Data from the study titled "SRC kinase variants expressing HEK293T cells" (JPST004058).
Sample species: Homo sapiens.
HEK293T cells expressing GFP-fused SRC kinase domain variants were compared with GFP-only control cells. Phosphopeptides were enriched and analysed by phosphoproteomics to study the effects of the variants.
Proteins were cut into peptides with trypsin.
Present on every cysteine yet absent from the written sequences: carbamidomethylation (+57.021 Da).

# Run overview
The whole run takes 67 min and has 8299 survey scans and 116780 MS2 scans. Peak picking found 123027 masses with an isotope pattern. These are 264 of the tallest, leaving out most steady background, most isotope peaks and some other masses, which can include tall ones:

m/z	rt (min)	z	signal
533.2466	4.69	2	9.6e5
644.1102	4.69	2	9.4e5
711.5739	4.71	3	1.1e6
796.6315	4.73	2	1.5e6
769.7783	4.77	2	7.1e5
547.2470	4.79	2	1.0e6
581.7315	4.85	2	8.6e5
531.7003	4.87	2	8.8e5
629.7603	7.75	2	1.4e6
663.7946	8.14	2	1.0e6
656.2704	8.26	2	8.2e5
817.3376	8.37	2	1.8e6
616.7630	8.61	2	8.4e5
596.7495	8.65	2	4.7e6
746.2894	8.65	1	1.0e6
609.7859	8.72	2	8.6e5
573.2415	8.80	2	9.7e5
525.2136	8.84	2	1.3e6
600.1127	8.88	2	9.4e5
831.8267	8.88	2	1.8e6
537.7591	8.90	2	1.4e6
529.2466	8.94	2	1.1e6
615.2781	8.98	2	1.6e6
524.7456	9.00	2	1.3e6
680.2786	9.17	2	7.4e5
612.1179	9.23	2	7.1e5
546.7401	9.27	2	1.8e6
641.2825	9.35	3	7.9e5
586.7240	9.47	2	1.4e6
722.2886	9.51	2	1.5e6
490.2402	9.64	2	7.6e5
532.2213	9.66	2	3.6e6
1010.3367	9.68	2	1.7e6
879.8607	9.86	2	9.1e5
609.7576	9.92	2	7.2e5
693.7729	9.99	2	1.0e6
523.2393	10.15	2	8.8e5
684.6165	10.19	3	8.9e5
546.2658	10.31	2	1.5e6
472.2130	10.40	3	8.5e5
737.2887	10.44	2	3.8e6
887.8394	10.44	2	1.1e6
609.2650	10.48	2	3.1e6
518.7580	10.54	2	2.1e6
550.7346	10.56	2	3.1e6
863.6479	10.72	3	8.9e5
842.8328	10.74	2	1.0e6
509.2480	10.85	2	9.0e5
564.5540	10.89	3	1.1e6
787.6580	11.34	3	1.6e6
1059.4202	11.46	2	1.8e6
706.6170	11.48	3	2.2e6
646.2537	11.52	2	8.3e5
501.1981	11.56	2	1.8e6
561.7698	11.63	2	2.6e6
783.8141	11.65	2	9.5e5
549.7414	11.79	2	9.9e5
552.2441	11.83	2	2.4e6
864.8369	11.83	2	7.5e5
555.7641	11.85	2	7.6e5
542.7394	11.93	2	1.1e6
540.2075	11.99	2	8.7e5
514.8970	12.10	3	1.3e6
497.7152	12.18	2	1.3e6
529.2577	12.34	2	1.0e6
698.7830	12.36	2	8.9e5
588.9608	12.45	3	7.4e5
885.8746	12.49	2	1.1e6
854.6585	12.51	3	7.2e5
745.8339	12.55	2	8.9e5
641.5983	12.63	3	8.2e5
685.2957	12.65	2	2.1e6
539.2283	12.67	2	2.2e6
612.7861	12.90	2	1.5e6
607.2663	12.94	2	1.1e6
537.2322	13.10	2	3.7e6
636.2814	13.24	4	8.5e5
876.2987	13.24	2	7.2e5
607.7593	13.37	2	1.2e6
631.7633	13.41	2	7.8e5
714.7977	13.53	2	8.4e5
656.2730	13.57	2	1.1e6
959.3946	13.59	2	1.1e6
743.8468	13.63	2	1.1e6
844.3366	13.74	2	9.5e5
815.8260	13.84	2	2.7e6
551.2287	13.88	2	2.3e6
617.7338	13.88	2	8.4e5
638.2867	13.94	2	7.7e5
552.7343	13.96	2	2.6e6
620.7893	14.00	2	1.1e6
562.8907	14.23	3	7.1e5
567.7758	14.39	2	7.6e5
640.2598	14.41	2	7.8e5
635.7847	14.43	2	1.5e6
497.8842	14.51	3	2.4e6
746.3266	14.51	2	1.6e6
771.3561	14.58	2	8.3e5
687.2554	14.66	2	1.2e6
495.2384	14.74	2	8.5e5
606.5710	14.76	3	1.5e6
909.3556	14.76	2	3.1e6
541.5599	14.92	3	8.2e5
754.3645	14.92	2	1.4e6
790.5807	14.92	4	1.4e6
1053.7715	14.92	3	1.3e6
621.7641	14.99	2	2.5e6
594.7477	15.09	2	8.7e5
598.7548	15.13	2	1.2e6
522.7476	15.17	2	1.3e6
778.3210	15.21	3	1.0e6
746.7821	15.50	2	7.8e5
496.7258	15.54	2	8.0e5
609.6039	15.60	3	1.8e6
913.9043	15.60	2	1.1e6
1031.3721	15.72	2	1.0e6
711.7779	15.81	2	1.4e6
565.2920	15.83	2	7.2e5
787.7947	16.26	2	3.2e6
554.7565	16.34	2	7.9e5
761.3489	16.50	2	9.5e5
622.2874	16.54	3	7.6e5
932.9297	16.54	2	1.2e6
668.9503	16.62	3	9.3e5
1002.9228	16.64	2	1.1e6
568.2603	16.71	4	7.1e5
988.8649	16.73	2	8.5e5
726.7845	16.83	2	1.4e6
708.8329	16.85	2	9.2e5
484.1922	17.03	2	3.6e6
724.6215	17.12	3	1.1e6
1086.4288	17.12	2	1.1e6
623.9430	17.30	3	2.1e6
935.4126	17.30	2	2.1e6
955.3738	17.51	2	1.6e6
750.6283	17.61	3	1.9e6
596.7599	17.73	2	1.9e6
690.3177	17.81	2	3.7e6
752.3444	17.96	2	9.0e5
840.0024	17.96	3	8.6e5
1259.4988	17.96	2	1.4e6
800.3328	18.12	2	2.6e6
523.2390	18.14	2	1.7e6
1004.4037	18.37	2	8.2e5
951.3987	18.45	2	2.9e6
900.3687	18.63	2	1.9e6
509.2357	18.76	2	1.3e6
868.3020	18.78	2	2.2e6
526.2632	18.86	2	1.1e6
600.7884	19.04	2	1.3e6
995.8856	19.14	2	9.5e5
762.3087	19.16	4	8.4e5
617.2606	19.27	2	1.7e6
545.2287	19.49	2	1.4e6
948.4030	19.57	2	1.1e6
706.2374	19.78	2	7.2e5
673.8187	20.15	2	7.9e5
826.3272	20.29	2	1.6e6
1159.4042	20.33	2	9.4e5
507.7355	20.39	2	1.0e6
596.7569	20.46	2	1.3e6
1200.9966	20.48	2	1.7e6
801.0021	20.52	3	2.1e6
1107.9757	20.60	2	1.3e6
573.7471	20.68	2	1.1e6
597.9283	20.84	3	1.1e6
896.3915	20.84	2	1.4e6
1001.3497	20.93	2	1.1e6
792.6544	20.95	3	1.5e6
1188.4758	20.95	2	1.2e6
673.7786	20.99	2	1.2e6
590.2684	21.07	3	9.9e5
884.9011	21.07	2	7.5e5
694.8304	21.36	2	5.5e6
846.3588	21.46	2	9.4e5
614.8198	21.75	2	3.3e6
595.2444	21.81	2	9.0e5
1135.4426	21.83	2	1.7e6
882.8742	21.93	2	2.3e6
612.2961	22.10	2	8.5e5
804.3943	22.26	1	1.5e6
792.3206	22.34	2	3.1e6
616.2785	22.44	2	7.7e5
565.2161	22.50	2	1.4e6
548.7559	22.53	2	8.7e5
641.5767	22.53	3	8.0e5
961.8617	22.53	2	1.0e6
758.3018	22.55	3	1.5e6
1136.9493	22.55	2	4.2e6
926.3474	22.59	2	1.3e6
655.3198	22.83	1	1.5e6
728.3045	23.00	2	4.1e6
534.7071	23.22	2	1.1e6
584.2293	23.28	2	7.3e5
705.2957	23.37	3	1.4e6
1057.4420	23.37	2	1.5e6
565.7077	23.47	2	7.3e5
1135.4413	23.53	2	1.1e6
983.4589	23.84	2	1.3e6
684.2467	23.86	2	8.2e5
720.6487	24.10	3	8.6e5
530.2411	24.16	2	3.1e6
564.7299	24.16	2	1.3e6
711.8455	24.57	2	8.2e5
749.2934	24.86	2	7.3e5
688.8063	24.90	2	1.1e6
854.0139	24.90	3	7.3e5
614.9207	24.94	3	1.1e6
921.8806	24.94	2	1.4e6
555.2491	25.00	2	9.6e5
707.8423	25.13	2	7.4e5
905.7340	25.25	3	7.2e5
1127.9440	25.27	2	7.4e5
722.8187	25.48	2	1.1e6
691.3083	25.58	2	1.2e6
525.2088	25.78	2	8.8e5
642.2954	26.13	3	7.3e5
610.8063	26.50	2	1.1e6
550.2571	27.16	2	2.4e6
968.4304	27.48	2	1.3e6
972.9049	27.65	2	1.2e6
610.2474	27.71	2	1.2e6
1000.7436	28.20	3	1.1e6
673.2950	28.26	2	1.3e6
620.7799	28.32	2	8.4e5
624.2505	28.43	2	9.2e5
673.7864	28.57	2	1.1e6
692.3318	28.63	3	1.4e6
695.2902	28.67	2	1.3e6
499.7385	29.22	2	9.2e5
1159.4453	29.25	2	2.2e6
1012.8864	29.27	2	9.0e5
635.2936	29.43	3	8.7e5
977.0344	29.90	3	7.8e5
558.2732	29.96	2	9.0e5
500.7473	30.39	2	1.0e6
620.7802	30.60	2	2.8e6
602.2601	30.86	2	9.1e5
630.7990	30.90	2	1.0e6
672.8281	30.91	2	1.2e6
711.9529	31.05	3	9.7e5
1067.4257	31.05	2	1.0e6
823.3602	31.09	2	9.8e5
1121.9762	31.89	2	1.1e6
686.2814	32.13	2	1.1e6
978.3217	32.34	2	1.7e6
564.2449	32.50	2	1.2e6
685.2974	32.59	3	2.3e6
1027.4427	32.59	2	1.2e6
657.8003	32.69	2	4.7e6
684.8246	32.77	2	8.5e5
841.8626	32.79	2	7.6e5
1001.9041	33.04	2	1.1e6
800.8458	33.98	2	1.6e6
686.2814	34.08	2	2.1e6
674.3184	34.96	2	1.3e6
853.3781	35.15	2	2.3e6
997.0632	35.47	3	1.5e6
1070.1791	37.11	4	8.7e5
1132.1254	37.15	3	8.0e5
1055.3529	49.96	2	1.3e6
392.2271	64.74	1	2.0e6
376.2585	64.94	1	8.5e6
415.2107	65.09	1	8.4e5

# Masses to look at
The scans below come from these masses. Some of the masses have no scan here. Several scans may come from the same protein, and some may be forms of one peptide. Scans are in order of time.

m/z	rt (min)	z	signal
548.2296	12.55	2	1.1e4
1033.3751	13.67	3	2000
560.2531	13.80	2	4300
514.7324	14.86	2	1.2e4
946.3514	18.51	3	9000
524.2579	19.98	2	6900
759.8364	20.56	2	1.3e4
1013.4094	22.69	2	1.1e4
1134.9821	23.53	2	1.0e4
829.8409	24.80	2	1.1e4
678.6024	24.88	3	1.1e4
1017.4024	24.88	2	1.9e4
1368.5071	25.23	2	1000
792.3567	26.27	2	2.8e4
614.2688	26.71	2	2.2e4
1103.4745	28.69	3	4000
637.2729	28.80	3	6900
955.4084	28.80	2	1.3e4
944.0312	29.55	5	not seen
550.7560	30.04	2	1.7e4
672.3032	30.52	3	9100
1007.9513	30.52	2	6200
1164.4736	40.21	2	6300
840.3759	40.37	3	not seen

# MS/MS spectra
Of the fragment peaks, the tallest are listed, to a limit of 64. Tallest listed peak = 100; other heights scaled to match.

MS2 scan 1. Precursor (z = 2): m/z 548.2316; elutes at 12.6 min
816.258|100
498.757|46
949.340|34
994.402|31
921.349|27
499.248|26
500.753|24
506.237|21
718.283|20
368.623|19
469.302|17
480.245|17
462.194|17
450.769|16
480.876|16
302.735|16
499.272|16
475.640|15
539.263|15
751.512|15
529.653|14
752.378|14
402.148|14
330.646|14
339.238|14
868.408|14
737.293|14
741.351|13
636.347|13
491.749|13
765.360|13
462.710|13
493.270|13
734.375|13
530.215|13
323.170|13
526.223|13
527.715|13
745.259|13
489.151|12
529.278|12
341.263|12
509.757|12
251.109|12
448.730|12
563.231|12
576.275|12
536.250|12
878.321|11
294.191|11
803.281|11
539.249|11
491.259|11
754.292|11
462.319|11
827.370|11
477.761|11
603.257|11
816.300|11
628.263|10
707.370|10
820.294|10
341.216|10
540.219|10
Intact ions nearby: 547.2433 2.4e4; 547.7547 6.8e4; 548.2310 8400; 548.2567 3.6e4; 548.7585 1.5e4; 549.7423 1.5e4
Marked peaks:
480.25	y4
636.35	y5
745.26	b5
921.35	a7
949.34	b7
994.40	y7
Call: TY(+79.97)DREGFK
Match probability: 0.90
Alternative assignments: none
Protein: Diphosphoinositol polyphosphate phosphohydrolase 2 (NUDT4, Q9NZJ9) (or a close relative)

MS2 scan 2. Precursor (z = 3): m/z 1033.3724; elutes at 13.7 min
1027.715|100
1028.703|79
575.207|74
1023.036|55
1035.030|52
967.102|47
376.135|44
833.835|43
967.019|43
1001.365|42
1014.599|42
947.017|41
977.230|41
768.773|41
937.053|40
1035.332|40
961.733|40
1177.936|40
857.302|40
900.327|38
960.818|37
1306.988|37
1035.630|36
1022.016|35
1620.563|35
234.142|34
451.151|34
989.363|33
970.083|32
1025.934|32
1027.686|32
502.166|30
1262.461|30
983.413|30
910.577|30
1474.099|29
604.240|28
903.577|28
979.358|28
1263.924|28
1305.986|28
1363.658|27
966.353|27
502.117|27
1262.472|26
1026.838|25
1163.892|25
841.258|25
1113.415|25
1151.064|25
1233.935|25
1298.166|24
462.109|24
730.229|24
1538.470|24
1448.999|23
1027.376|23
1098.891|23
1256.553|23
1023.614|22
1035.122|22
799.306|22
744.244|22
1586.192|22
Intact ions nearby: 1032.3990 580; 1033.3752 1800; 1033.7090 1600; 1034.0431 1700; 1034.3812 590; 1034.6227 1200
Marked peaks:
234.14	y2
575.21	b6
730.23	b8-NH3
857.30	b9-H2O
947.02	y26+++
1027.38	p-H2O+++
1027.69	p-NH3+++
1233.94	y22++
1262.46	y23++
1305.99	y24++
1620.56	b16
Call: DSGNNSGDQATEEEEGGY(+79.97)SCGTAESHDSK
Match probability: 0.45
Alternative assignments: DSGNNSGDQATEEEEGGYSCGTAES(+79.97)HDSK, 0.10
The peaks do not settle the modification site.
Protein: Trimethylguanosine synthase (TGS1, Q96RS0), if the peptide is right

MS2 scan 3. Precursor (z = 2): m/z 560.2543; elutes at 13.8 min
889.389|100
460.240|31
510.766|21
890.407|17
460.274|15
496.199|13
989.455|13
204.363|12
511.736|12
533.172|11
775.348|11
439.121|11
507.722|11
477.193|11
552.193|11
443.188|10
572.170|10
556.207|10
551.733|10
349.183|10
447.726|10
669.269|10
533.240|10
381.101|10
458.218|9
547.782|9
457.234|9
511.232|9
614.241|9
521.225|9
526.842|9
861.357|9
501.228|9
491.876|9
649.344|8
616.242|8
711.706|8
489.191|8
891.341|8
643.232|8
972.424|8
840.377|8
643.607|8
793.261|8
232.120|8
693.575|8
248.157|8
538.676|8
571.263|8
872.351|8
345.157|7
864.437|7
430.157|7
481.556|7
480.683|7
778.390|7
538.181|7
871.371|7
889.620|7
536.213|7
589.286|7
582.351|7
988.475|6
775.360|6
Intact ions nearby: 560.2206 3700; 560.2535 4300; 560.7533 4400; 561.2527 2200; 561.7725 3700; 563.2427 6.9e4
Marked peaks:
248.16	y2
345.16	b3
430.16	int NDAE
460.24	y4
551.73	p-NH3++
571.26	y5-H2O
589.29	y5
643.23	b6-NH3
775.35	y7
871.37	y8-H2O
872.35	b8
889.39	y8
988.48	y9
Call: MVNDAEPDTK
Match probability: 0.99
Alternative assignments: none
Protein: ATP-dependent RNA helicase DDX18 (DDX18, Q9NVP1)

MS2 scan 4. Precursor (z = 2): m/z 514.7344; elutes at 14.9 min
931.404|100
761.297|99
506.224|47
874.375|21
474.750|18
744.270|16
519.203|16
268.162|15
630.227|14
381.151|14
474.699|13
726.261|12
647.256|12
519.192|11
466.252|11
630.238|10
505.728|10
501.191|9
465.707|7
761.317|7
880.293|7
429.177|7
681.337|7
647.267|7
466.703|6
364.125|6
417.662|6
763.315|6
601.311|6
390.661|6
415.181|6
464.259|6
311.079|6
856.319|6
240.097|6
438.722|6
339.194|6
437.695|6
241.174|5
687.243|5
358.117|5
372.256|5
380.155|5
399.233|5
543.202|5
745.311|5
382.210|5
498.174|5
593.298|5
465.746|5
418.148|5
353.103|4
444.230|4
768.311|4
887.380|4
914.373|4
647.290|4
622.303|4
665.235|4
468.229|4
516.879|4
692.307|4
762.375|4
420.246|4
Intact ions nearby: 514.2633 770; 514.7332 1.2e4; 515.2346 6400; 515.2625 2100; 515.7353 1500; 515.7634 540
Marked peaks:
268.16	b3
381.15	y5++
382.21	b4
418.15	y2
429.18	y6-NH3++
437.70	y6++
465.75	p-H3PO4++
501.19	y3-H2O
505.73	p-H2O++
506.22	p-NH3++
519.19	y3
593.30	b6-H2O
630.23	y4-NH3
647.26	y4
744.27	y5-NH3
761.30	y5
874.38	y6
914.37	y7-NH3
931.40	y7
Call: PGINQTY(+79.97)R
Match probability: 0.99
Alternative assignments: none
Protein: Histone-lysine N-methyltransferase SETDB1 (SETDB1, Q15047)

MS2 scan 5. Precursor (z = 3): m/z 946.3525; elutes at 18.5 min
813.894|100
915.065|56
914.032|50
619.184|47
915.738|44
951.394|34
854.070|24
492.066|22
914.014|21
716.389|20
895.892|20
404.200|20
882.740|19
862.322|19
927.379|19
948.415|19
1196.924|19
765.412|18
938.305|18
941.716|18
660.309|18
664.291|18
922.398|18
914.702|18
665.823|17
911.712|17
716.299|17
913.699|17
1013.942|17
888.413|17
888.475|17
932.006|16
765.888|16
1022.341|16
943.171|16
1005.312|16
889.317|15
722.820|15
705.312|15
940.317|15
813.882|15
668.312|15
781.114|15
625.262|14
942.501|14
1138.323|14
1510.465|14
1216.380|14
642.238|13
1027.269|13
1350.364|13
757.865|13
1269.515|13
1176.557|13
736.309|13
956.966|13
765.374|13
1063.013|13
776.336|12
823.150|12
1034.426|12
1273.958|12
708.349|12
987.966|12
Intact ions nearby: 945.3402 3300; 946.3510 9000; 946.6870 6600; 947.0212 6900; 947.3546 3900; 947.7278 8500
Marked peaks:
664.29	y11++
736.31	y6
889.32	b15-H3PO4++
913.70	p-H3PO4+++
914.03	p-H3PO4+++ isotope
938.31	b15++
1196.92	y20++
1510.47	b12
Call: RCQTAEADS(+79.97)ES(+79.97)DHEVPEPESEM(+15.99)K
Match probability: 0.35
Alternative assignments: RCQT(+79.97)AEADS(+79.97)ESDHEVPEPESEM(+15.99)K, 0.20; RCQT(+79.97)AEADSES(+79.97)DHEVPEPESEM(+15.99)K, 0.05
The peaks do not settle the modification site.
Protein: Condensin complex subunit 3 (NCAPG, Q9BPX3), if the peptide is right

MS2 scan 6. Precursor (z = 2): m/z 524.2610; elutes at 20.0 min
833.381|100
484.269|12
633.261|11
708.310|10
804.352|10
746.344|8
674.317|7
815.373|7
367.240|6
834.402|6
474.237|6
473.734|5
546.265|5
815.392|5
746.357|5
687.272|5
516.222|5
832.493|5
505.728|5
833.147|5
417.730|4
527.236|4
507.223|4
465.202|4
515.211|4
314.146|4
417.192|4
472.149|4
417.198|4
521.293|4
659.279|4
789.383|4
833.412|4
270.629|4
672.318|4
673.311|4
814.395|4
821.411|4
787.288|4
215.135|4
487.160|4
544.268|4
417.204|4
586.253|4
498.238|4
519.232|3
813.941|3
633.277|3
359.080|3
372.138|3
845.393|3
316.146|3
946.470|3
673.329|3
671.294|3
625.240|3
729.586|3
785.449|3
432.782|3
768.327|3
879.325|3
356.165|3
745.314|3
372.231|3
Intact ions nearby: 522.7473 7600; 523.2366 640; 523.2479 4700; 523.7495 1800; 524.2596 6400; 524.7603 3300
Marked peaks:
215.14	b2
316.15	int SLD
417.19	y6++
472.15	int LDY(+79.97)
473.73	y7++
474.24	y7++ isotope
487.16	int DY(+79.97)K
633.26	y4
746.34	y5
815.37	y6-H2O
833.38	y6
Call: TISLDY(+79.97)KK
Match probability: 0.98
Alternative assignments: none
Protein: Activating signal cointegrator 1 complex subunit 3 (ASCC3, Q8N3C0)

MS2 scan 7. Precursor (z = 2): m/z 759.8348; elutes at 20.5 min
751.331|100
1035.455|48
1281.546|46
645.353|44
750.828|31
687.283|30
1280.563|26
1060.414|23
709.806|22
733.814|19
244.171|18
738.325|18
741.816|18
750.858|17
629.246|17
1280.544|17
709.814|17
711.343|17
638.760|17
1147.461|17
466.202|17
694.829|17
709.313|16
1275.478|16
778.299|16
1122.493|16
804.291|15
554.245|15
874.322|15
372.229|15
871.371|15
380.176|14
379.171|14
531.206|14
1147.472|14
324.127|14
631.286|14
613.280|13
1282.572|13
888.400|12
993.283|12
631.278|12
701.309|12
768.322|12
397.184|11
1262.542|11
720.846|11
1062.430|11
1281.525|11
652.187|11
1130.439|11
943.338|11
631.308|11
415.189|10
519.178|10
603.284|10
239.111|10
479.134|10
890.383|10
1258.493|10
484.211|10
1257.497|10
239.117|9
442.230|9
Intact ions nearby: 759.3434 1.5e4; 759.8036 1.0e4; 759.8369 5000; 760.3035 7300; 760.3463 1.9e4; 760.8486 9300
Marked peaks:
239.11	b2
372.23	y3
379.17	b4-H2O
397.18	b4
442.23	y4-NH3
466.20	b5-H2O
484.21	b5
613.28	b6-H2O
629.25	b11-H2O++
631.29	b6
645.35	y6
709.31	y12++
709.81	y12++ isotope
750.83	p-H2O++
751.33	p-NH3++
871.37	y7-NH3
874.32	b7
888.40	y7
943.34	b8-H2O
1035.46	y8
1060.41	b9
1122.49	y9
1147.46	b10
1257.50	b11-H2O
1258.49	b11-NH3
1262.54	y11-H2O
1280.56	y11
Call: THSASFY(+79.97)SVSQPK
Match probability: 0.99
Alternative assignments: none
Protein: Treslin (TICRR, Q7Z2Z1)

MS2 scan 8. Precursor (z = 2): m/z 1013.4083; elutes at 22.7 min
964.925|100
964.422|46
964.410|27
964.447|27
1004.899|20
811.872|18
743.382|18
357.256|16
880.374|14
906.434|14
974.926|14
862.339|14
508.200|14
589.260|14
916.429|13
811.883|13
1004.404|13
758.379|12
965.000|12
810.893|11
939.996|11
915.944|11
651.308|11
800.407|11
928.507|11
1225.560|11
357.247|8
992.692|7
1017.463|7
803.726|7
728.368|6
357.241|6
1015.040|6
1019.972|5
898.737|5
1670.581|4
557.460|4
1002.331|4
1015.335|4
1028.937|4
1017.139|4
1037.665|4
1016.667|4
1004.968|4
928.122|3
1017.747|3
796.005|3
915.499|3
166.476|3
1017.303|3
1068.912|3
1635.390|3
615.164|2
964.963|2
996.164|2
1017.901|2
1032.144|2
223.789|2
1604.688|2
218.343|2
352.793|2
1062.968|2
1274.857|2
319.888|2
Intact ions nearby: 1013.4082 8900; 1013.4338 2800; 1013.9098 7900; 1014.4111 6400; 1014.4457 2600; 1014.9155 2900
Marked peaks:
357.25	y3
589.26	b6-H3PO4
743.38	y7
800.41	y8
928.51	y9
964.42	p-H3PO4++
964.93	p-H3PO4++ isotope
1004.40	p-H2O++
1004.90	p-NH3++
Call: VAYEGS(+79.97)DS(+79.97)EKGEGAEPLK
Match probability: 0.35
Alternative assignments: VAY(+79.97)EGSDS(+79.97)EKGEGAEPLK, 0.25; VAY(+79.97)EGS(+79.97)DSEKGEGAEPLK, 0.25
The peaks do not settle the modification site.
Protein: Endonuclease III-like protein 1 (NTHL1, P78549)

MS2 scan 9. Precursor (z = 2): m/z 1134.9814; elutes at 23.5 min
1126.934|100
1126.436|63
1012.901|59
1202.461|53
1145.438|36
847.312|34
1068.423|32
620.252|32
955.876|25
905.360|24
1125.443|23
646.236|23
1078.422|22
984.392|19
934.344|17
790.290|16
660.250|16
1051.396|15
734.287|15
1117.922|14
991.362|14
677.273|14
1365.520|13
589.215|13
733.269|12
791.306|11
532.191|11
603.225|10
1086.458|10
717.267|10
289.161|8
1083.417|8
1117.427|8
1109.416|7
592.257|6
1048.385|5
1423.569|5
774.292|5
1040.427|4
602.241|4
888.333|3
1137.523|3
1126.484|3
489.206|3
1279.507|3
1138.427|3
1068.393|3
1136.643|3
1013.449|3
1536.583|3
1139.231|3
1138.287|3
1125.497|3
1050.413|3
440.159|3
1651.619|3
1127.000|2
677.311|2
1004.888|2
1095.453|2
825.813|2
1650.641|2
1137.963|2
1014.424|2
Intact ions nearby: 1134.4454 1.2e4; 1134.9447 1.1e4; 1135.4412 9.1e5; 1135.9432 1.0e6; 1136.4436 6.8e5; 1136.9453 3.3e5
Marked peaks:
888.33	b13-H2O
1050.41	b15
1126.48	p-NH3++
1365.52	b20
1536.58	b23
1650.64	b25
Call: SGGGGTGSSGGSGSGGGGSGGGGGGGSSGRR
Match probability: 0.45
Alternative assignments: none
Protein: Zinc finger protein 281 (ZNF281, Q9Y2X9), if the peptide is right

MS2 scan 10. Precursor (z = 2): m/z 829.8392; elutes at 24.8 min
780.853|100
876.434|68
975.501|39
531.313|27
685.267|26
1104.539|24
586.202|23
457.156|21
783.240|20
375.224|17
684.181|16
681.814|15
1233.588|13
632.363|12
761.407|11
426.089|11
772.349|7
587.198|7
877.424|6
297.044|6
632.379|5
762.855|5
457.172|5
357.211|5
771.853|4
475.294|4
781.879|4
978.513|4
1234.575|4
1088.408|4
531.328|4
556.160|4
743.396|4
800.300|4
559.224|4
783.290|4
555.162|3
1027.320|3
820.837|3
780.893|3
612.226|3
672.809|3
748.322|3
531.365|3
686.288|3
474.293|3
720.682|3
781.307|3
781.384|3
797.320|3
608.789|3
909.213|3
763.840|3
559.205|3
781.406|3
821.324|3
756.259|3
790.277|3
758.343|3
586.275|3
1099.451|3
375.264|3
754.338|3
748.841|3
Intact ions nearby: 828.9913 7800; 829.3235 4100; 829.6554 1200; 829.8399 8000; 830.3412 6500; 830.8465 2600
Marked peaks: -
Call: unidentified

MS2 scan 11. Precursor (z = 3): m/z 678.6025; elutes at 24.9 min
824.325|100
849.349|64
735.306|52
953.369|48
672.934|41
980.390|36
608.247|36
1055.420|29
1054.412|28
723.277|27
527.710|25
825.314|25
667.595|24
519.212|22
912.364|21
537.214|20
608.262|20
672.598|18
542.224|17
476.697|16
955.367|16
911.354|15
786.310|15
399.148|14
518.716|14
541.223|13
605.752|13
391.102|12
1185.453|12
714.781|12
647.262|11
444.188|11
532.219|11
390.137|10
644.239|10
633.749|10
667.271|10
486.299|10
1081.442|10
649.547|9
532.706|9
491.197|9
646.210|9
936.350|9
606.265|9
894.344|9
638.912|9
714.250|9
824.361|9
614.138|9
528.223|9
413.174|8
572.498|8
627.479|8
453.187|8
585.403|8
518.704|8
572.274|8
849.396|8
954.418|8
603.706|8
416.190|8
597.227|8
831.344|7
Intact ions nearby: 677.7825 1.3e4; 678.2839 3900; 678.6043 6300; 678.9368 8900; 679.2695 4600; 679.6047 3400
Marked peaks:
390.14	y2
391.10	int FY(+79.97)
518.70	y8-H2O++
527.71	y8++
532.22	b11-H2O++
532.71	b11-NH3++
537.21	y3
541.22	b11++
597.23	b12-NH3++
605.75	b12++
606.27	b7
608.25	y4
647.26	b13-H2O++
672.60	p-H2O+++
672.93	p-NH3+++
714.78	y11++
723.28	y5
735.31	b8
824.33	y6
831.34	b9-H2O
849.35	b9
911.35	y16-H2O++
936.35	y7-NH3
953.37	y7
980.39	b10
1054.41	y8
1055.42	y8 isotope
1081.44	b11
1185.45	y9
Call: GHPAGGEENMTETDAFY(+79.97)K
Match probability: 0.99
Alternative assignments: none
Protein: Caspase-6 (CASP6, P55212)

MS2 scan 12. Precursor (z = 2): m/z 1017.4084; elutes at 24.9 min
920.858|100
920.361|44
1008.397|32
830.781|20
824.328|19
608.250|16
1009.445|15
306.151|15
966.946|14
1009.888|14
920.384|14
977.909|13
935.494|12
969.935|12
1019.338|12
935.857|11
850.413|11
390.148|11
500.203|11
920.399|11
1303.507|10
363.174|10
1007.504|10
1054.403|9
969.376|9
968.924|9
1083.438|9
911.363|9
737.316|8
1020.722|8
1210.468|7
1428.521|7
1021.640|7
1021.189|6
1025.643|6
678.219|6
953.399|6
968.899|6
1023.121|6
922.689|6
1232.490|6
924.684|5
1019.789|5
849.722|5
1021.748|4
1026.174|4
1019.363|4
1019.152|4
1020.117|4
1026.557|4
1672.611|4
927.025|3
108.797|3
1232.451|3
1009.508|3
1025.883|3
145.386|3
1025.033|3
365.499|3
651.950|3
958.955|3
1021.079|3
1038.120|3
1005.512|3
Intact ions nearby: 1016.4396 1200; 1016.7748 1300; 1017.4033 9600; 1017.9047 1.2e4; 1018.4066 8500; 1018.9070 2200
Same neutral mass as scan 11, at another charge and at about the same time. The peaks in common include scan 11's y2, y4, y6 and y8.
Marked peaks:
363.17	b4
390.15	y2
608.25	y4
824.33	y6
911.36	y16-H2O++
920.36	y16++
1008.40	p-H2O++
1054.40	y8
1210.47	b12
1428.52	y11
Call: GHPAGGEENMTETDAFY(+79.97)K
Match probability: 0.90
Alternative assignments: none
Protein: Caspase-6 (CASP6, P55212)

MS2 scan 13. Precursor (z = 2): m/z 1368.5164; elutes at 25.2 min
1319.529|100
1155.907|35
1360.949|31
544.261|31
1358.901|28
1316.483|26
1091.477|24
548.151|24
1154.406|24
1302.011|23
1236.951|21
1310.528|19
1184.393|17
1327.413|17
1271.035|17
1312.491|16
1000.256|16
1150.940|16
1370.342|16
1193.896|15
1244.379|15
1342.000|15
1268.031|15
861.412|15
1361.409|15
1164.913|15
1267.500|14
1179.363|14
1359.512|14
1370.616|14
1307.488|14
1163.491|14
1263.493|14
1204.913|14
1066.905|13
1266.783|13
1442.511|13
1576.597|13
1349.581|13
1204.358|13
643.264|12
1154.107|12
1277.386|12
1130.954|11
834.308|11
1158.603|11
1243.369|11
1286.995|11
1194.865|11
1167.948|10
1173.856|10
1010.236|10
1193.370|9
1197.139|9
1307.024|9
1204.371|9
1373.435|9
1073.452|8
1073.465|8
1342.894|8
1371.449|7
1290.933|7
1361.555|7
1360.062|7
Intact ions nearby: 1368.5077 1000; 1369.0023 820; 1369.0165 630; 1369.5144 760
Marked peaks:
544.26	b5
1000.26	y9
1073.47	b10-H2O
1091.48	b10
1236.95	b22++
1243.37	y11
1244.38	y11 isotope
1302.01	y24-H2O++
1307.49	b24-NH3++
1319.53	p-H3PO4++
1359.51	p-H2O++
Call: DLSEVSETTESTDVKDS(+79.97)SEAS(+79.97)DSAS
Match probability: 0.10
Alternative assignments: DLSEVSETTESTDVKDSS(+79.97)EAS(+79.97)DSAS, 0.05; DLSEVSETTESTDVKDS(+79.97)SEASDS(+79.97)AS, 0.05; DLSEVSETTESTDVKDS(+79.97)S(+79.97)EASDSAS, 0.05
The peaks do not settle the modification site.
Protein: N-alpha-acetyltransferase 10 (NAA10, P41227), if the peptide is right

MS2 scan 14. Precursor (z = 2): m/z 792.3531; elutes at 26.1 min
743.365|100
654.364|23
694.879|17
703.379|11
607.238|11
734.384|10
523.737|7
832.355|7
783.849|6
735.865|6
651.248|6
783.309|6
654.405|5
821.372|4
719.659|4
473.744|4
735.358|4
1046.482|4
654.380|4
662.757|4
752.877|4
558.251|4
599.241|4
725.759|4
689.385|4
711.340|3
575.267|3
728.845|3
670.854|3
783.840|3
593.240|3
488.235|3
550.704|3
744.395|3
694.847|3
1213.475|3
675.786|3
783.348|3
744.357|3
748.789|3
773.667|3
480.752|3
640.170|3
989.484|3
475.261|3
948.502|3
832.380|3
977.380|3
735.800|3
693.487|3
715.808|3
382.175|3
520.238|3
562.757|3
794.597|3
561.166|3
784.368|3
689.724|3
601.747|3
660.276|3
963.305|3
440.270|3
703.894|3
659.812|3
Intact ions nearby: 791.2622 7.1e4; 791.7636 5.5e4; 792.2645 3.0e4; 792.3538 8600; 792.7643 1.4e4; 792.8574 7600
Marked peaks:
523.74	y8++
558.25	y9-H3PO4++
607.24	y9++
654.36	y5
743.37	p-H3PO4++
783.35	p-H2O++
783.84	p-NH3++
821.37	y6
832.36	b8-H3PO4
948.50	y8-H3PO4
1046.48	y8
1213.48	y9
Call: GLSLS(+79.97)PQS(+79.97)PPERR
Match probability: 0.90
Alternative assignments: none
Protein: Treslin (TICRR, Q7Z2Z1)

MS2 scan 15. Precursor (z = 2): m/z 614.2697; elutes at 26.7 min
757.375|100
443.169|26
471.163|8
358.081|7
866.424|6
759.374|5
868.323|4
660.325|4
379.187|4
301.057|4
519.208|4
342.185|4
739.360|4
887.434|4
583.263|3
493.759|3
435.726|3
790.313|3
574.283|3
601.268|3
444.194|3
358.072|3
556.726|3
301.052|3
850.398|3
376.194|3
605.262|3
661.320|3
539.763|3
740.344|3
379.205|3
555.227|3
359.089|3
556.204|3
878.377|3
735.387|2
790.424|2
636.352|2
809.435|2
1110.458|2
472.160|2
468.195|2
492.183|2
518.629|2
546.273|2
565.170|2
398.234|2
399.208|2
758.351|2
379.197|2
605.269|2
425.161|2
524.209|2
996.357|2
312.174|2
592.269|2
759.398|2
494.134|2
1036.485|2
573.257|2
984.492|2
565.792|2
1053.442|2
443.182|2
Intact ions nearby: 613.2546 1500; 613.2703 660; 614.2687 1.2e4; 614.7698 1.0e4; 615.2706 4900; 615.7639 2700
Marked peaks:
301.06	b2
312.17	y2
358.08	b3
379.19	y6++
399.21	y3
435.73	y7++
443.17	a4
471.16	b4
546.27	y4
583.26	int PNFSH
605.26	p-H2O++
660.33	y5
739.36	y6-H2O
740.34	y6-NH3
757.38	y6
984.49	y9
Call: Y(+79.97)GGIPNFSHR
Match probability: 0.99
Alternative assignments: none
Protein: Trimethylguanosine synthase (TGS1, Q96RS0)

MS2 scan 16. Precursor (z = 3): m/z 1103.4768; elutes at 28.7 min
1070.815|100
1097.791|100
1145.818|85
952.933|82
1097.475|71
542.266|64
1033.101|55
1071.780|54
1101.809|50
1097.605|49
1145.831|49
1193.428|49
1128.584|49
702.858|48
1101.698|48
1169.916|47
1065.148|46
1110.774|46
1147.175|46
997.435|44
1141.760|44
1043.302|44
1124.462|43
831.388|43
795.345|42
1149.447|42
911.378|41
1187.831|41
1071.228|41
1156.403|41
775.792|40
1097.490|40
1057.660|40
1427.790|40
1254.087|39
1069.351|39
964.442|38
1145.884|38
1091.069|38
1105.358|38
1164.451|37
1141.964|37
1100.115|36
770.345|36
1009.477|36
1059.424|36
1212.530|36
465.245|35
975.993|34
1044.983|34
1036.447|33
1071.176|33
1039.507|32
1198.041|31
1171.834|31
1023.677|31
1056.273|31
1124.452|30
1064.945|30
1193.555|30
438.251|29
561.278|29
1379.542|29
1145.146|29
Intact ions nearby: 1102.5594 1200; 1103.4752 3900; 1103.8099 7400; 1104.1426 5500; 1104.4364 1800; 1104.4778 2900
Marked peaks:
465.25	b4
831.39	b15++
952.93	b17++
1009.48	b18++
1070.82	p-H3PO4+++
1097.48	p-H2O+++
1097.79	p-NH3+++
1124.46	y10
Call: VDLHTSGEHSELVQEENLS(+79.97)PGTQT(+79.97)PSNDK
Match probability: 0.30
Alternative assignments: VDLHTSGEHSELVQEENLS(+79.97)PGTQTPS(+79.97)NDK, 0.25; VDLHTSGEHSELVQEENLS(+79.97)PGT(+79.97)QTPSNDK, 0.05
The peaks do not settle the modification site.
Protein: Zinc finger protein 281 (ZNF281, Q9Y2X9), if the peptide is right

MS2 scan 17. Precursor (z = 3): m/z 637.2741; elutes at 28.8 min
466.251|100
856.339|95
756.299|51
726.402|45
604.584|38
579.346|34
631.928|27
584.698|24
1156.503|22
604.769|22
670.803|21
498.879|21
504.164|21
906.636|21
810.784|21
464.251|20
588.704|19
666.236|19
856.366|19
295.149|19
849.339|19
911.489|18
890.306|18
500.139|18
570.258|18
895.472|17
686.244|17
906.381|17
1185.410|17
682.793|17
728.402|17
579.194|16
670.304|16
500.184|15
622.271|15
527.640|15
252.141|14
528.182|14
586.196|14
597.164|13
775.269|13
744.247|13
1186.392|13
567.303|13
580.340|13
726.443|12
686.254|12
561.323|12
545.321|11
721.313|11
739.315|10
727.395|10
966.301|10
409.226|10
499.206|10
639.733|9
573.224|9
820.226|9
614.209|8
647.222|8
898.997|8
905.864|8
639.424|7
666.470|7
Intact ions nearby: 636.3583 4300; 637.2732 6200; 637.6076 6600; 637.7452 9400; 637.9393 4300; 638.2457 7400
Marked peaks:
295.15	y2-NH3
409.23	y3
466.25	y4
579.35	y5
586.20	int VY(+79.97)EN
604.77	y10-NH3++
670.30	y11++
670.80	y11++ isotope
726.40	y6
756.30	b6
856.34	y13++
905.86	y14++
911.49	y8
Call: VVY(+79.97)ENAY(+79.97)GQFIGPHR
Match probability: 0.99
Alternative assignments: none
Protein: Thioredoxin reductase 1, cytoplasmic (TXNRD1, Q16881)

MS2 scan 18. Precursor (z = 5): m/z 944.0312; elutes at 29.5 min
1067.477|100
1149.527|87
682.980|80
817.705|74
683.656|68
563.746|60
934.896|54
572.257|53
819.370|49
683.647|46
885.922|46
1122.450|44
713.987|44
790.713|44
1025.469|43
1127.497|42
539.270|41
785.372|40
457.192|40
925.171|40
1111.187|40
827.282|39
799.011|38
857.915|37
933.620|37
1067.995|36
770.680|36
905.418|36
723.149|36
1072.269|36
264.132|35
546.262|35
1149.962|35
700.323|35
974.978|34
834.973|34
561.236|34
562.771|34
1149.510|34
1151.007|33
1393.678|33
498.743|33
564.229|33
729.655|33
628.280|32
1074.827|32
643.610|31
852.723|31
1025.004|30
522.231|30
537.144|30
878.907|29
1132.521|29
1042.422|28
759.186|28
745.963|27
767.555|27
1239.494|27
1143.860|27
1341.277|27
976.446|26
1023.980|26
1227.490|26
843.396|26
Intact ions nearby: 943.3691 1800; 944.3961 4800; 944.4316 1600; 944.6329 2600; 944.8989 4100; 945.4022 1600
Marked peaks: -
Call: no peptide assigned

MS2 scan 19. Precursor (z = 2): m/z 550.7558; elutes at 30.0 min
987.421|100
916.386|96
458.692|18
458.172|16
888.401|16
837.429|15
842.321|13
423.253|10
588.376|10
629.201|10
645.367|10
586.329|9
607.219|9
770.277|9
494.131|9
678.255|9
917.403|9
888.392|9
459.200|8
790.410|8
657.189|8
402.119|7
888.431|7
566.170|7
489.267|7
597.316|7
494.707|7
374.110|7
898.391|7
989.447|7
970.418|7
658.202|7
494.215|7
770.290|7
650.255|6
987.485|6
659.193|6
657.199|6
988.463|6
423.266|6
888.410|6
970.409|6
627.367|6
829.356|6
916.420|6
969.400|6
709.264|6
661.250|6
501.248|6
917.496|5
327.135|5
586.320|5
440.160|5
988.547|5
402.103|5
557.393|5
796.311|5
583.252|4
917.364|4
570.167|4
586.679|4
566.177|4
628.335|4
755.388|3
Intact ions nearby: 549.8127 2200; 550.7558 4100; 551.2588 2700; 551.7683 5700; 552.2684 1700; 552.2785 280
Marked peaks:
327.14	int YY
423.27	y3
458.69	y6++
494.13	int SY(+79.97)Y
494.22	y7++
570.17	int Y(+79.97)YY
586.32	y4
650.26	a5
657.20	int SY(+79.97)YY
678.26	b5
829.36	y5
898.39	y6-H2O
916.39	y6
969.40	y7-H2O
970.41	y7-NH3
987.42	y7
Call: IASY(+79.97)YYLK
Match probability: 0.95
Alternative assignments: none
Protein: Activating signal cointegrator 1 complex subunit 3 (ASCC3, Q8N3C0)

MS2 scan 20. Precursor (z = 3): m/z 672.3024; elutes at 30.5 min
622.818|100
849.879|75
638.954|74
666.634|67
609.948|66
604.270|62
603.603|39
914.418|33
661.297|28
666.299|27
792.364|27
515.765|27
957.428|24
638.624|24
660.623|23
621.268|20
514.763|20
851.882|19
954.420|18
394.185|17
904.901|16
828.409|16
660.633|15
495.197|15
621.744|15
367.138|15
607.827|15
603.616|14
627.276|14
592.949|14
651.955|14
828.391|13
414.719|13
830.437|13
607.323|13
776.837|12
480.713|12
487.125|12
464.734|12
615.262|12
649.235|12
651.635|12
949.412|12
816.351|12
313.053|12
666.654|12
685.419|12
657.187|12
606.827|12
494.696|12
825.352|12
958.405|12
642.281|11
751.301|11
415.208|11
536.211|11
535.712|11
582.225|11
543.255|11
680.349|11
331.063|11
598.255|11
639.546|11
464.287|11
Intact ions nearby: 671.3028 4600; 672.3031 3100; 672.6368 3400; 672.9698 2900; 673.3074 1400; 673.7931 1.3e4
Marked peaks:
367.14	int HDN
487.13	int QDY(+79.97)
514.76	y9++
606.83	y11++
607.32	y11++ isotope
607.83	y11++ 2nd isotope
638.62	y16+++
657.19	b5-H2O
666.30	p-H2O+++
666.63	p-NH3+++
792.36	y13++
825.35	b14-NH3++
828.41	y7
849.88	y14++
904.90	y15-H2O++
957.43	y16++
Call: TSQDY(+79.97)QALTVHDNLAMK
Match probability: 0.90
Alternative assignments: none
Protein: Condensin complex subunit 3 (NCAPG, Q9BPX3)

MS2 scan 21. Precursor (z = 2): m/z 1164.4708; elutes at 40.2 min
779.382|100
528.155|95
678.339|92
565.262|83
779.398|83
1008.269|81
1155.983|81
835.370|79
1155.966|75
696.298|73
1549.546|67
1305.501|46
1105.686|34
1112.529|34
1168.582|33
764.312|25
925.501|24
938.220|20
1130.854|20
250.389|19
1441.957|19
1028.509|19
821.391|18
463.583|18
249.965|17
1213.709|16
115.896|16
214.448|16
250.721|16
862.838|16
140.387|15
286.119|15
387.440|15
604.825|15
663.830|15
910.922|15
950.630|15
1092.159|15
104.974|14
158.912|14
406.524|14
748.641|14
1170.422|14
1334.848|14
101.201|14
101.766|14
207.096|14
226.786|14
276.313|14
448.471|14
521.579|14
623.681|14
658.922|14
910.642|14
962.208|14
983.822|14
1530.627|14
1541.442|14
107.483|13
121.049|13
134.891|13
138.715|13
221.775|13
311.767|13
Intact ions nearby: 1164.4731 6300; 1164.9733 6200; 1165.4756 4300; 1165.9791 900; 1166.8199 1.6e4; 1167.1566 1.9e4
Marked peaks:
565.26	y5
678.34	y6
779.38	y7
835.37	b8
1155.97	p-NH3++
1305.50	b12
1549.55	b14
Call: LSLFSDGDSSES(+79.97)EDTLSSSER
Match probability: 0.50
Alternative assignments: LSLFSDGDSS(+79.97)ESEDTLSSSER, 0.20; LSLFSDGDS(+79.97)SESEDTLSSSER, 0.10; LSLFS(+79.97)DGDSSESEDTLSSSER, 0.05
The peaks do not settle the modification site.
Protein: Serine/threonine-protein kinase VRK3 (VRK3, Q8IV63)

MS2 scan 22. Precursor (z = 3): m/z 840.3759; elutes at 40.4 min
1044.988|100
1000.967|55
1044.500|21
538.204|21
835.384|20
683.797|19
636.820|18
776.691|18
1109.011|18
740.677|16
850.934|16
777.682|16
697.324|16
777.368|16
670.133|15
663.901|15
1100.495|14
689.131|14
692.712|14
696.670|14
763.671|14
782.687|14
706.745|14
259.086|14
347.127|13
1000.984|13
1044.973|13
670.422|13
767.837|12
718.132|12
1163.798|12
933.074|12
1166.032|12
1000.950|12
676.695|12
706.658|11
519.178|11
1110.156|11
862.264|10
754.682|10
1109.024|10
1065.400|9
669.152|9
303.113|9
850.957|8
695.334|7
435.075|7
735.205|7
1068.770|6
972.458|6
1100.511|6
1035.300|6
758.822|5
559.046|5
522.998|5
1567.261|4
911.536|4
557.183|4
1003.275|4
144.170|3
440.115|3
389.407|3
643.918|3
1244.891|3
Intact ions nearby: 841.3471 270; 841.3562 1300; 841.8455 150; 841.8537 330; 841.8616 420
Marked peaks:
519.18	b4
636.82	y10++
782.69	y19+++
850.93	y14++
972.46	y15++
1000.97	y16++
1035.30	b8
1044.50	y17++
1100.50	y18-NH3++
1109.01	y18++
Call: (+42.01)-MEESGY(+79.97)ESVLCVKPDVHVYR
Match probability: 0.90
Alternative assignments: none
Protein: Adaptin ear-binding coat-associated protein 2 (NECAP2, Q9NVZ3)

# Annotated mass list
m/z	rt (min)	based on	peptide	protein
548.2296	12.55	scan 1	TY(+79.97)DREGFK	NUDT4 (or a close relative)
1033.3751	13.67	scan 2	DSGNNSGDQATEEEEGGY(+79.97)SCGTAESHDSK (only a guess)	TGS1, if the peptide is right
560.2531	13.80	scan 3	MVNDAEPDTK	DDX18
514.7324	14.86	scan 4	PGINQTY(+79.97)R	SETDB1
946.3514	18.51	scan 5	RCQTAEADS(+79.97)ES(+79.97)DHEVPEPESEM(+15.99)K (only a guess)	NCAPG, if the peptide is right
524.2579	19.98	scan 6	TISLDY(+79.97)KK	ASCC3
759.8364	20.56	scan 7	THSASFY(+79.97)SVSQPK	TICRR
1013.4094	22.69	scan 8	VAYEGS(+79.97)DS(+79.97)EKGEGAEPLK (site uncertain)	NTHL1
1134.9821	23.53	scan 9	SGGGGTGSSGGSGSGGGGSGGGGGGGSSGRR (only a guess)	ZNF281, if the peptide is right
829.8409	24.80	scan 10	unlabelled	-
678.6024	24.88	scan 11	GHPAGGEENMTETDAFY(+79.97)K	CASP6
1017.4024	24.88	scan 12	GHPAGGEENMTETDAFY(+79.97)K	CASP6
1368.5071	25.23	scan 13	DLSEVSETTESTDVKDS(+79.97)SEAS(+79.97)DSAS (only a guess)	NAA10, if the peptide is right
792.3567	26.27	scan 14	GLSLS(+79.97)PQS(+79.97)PPERR	TICRR
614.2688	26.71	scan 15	Y(+79.97)GGIPNFSHR	TGS1
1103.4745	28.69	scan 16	VDLHTSGEHSELVQEENLS(+79.97)PGTQT(+79.97)PSNDK (only a guess)	ZNF281, if the peptide is right
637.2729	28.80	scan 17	VVY(+79.97)ENAY(+79.97)GQFIGPHR	TXNRD1
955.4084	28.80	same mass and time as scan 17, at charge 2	VVY(+79.97)ENAY(+79.97)GQFIGPHR	TXNRD1
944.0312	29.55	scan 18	unlabelled	-
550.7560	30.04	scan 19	IASY(+79.97)YYLK	ASCC3
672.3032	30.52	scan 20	TSQDY(+79.97)QALTVHDNLAMK	NCAPG
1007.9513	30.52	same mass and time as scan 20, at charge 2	TSQDY(+79.97)QALTVHDNLAMK	NCAPG
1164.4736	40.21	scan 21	LSLFSDGDSSES(+79.97)EDTLSSSER (site uncertain)	VRK3
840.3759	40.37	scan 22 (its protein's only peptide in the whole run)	(+42.01)-MEESGY(+79.97)ESVLCVKPDVHVYR	NECAP2 (rests on one peptide)

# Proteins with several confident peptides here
- Scans 6 and 19: 2 peptides of Activating signal cointegrator 1 complex subunit 3 (ASCC3, Q8N3C0). These scans cover residues 191-198 and 1818-1825 of its 2202 residues.
- Scans 7 and 14: 2 peptides of Treslin (TICRR, Q7Z2Z1). These scans cover residues 1024-1036 and 1426-1438 of its 1910 residues.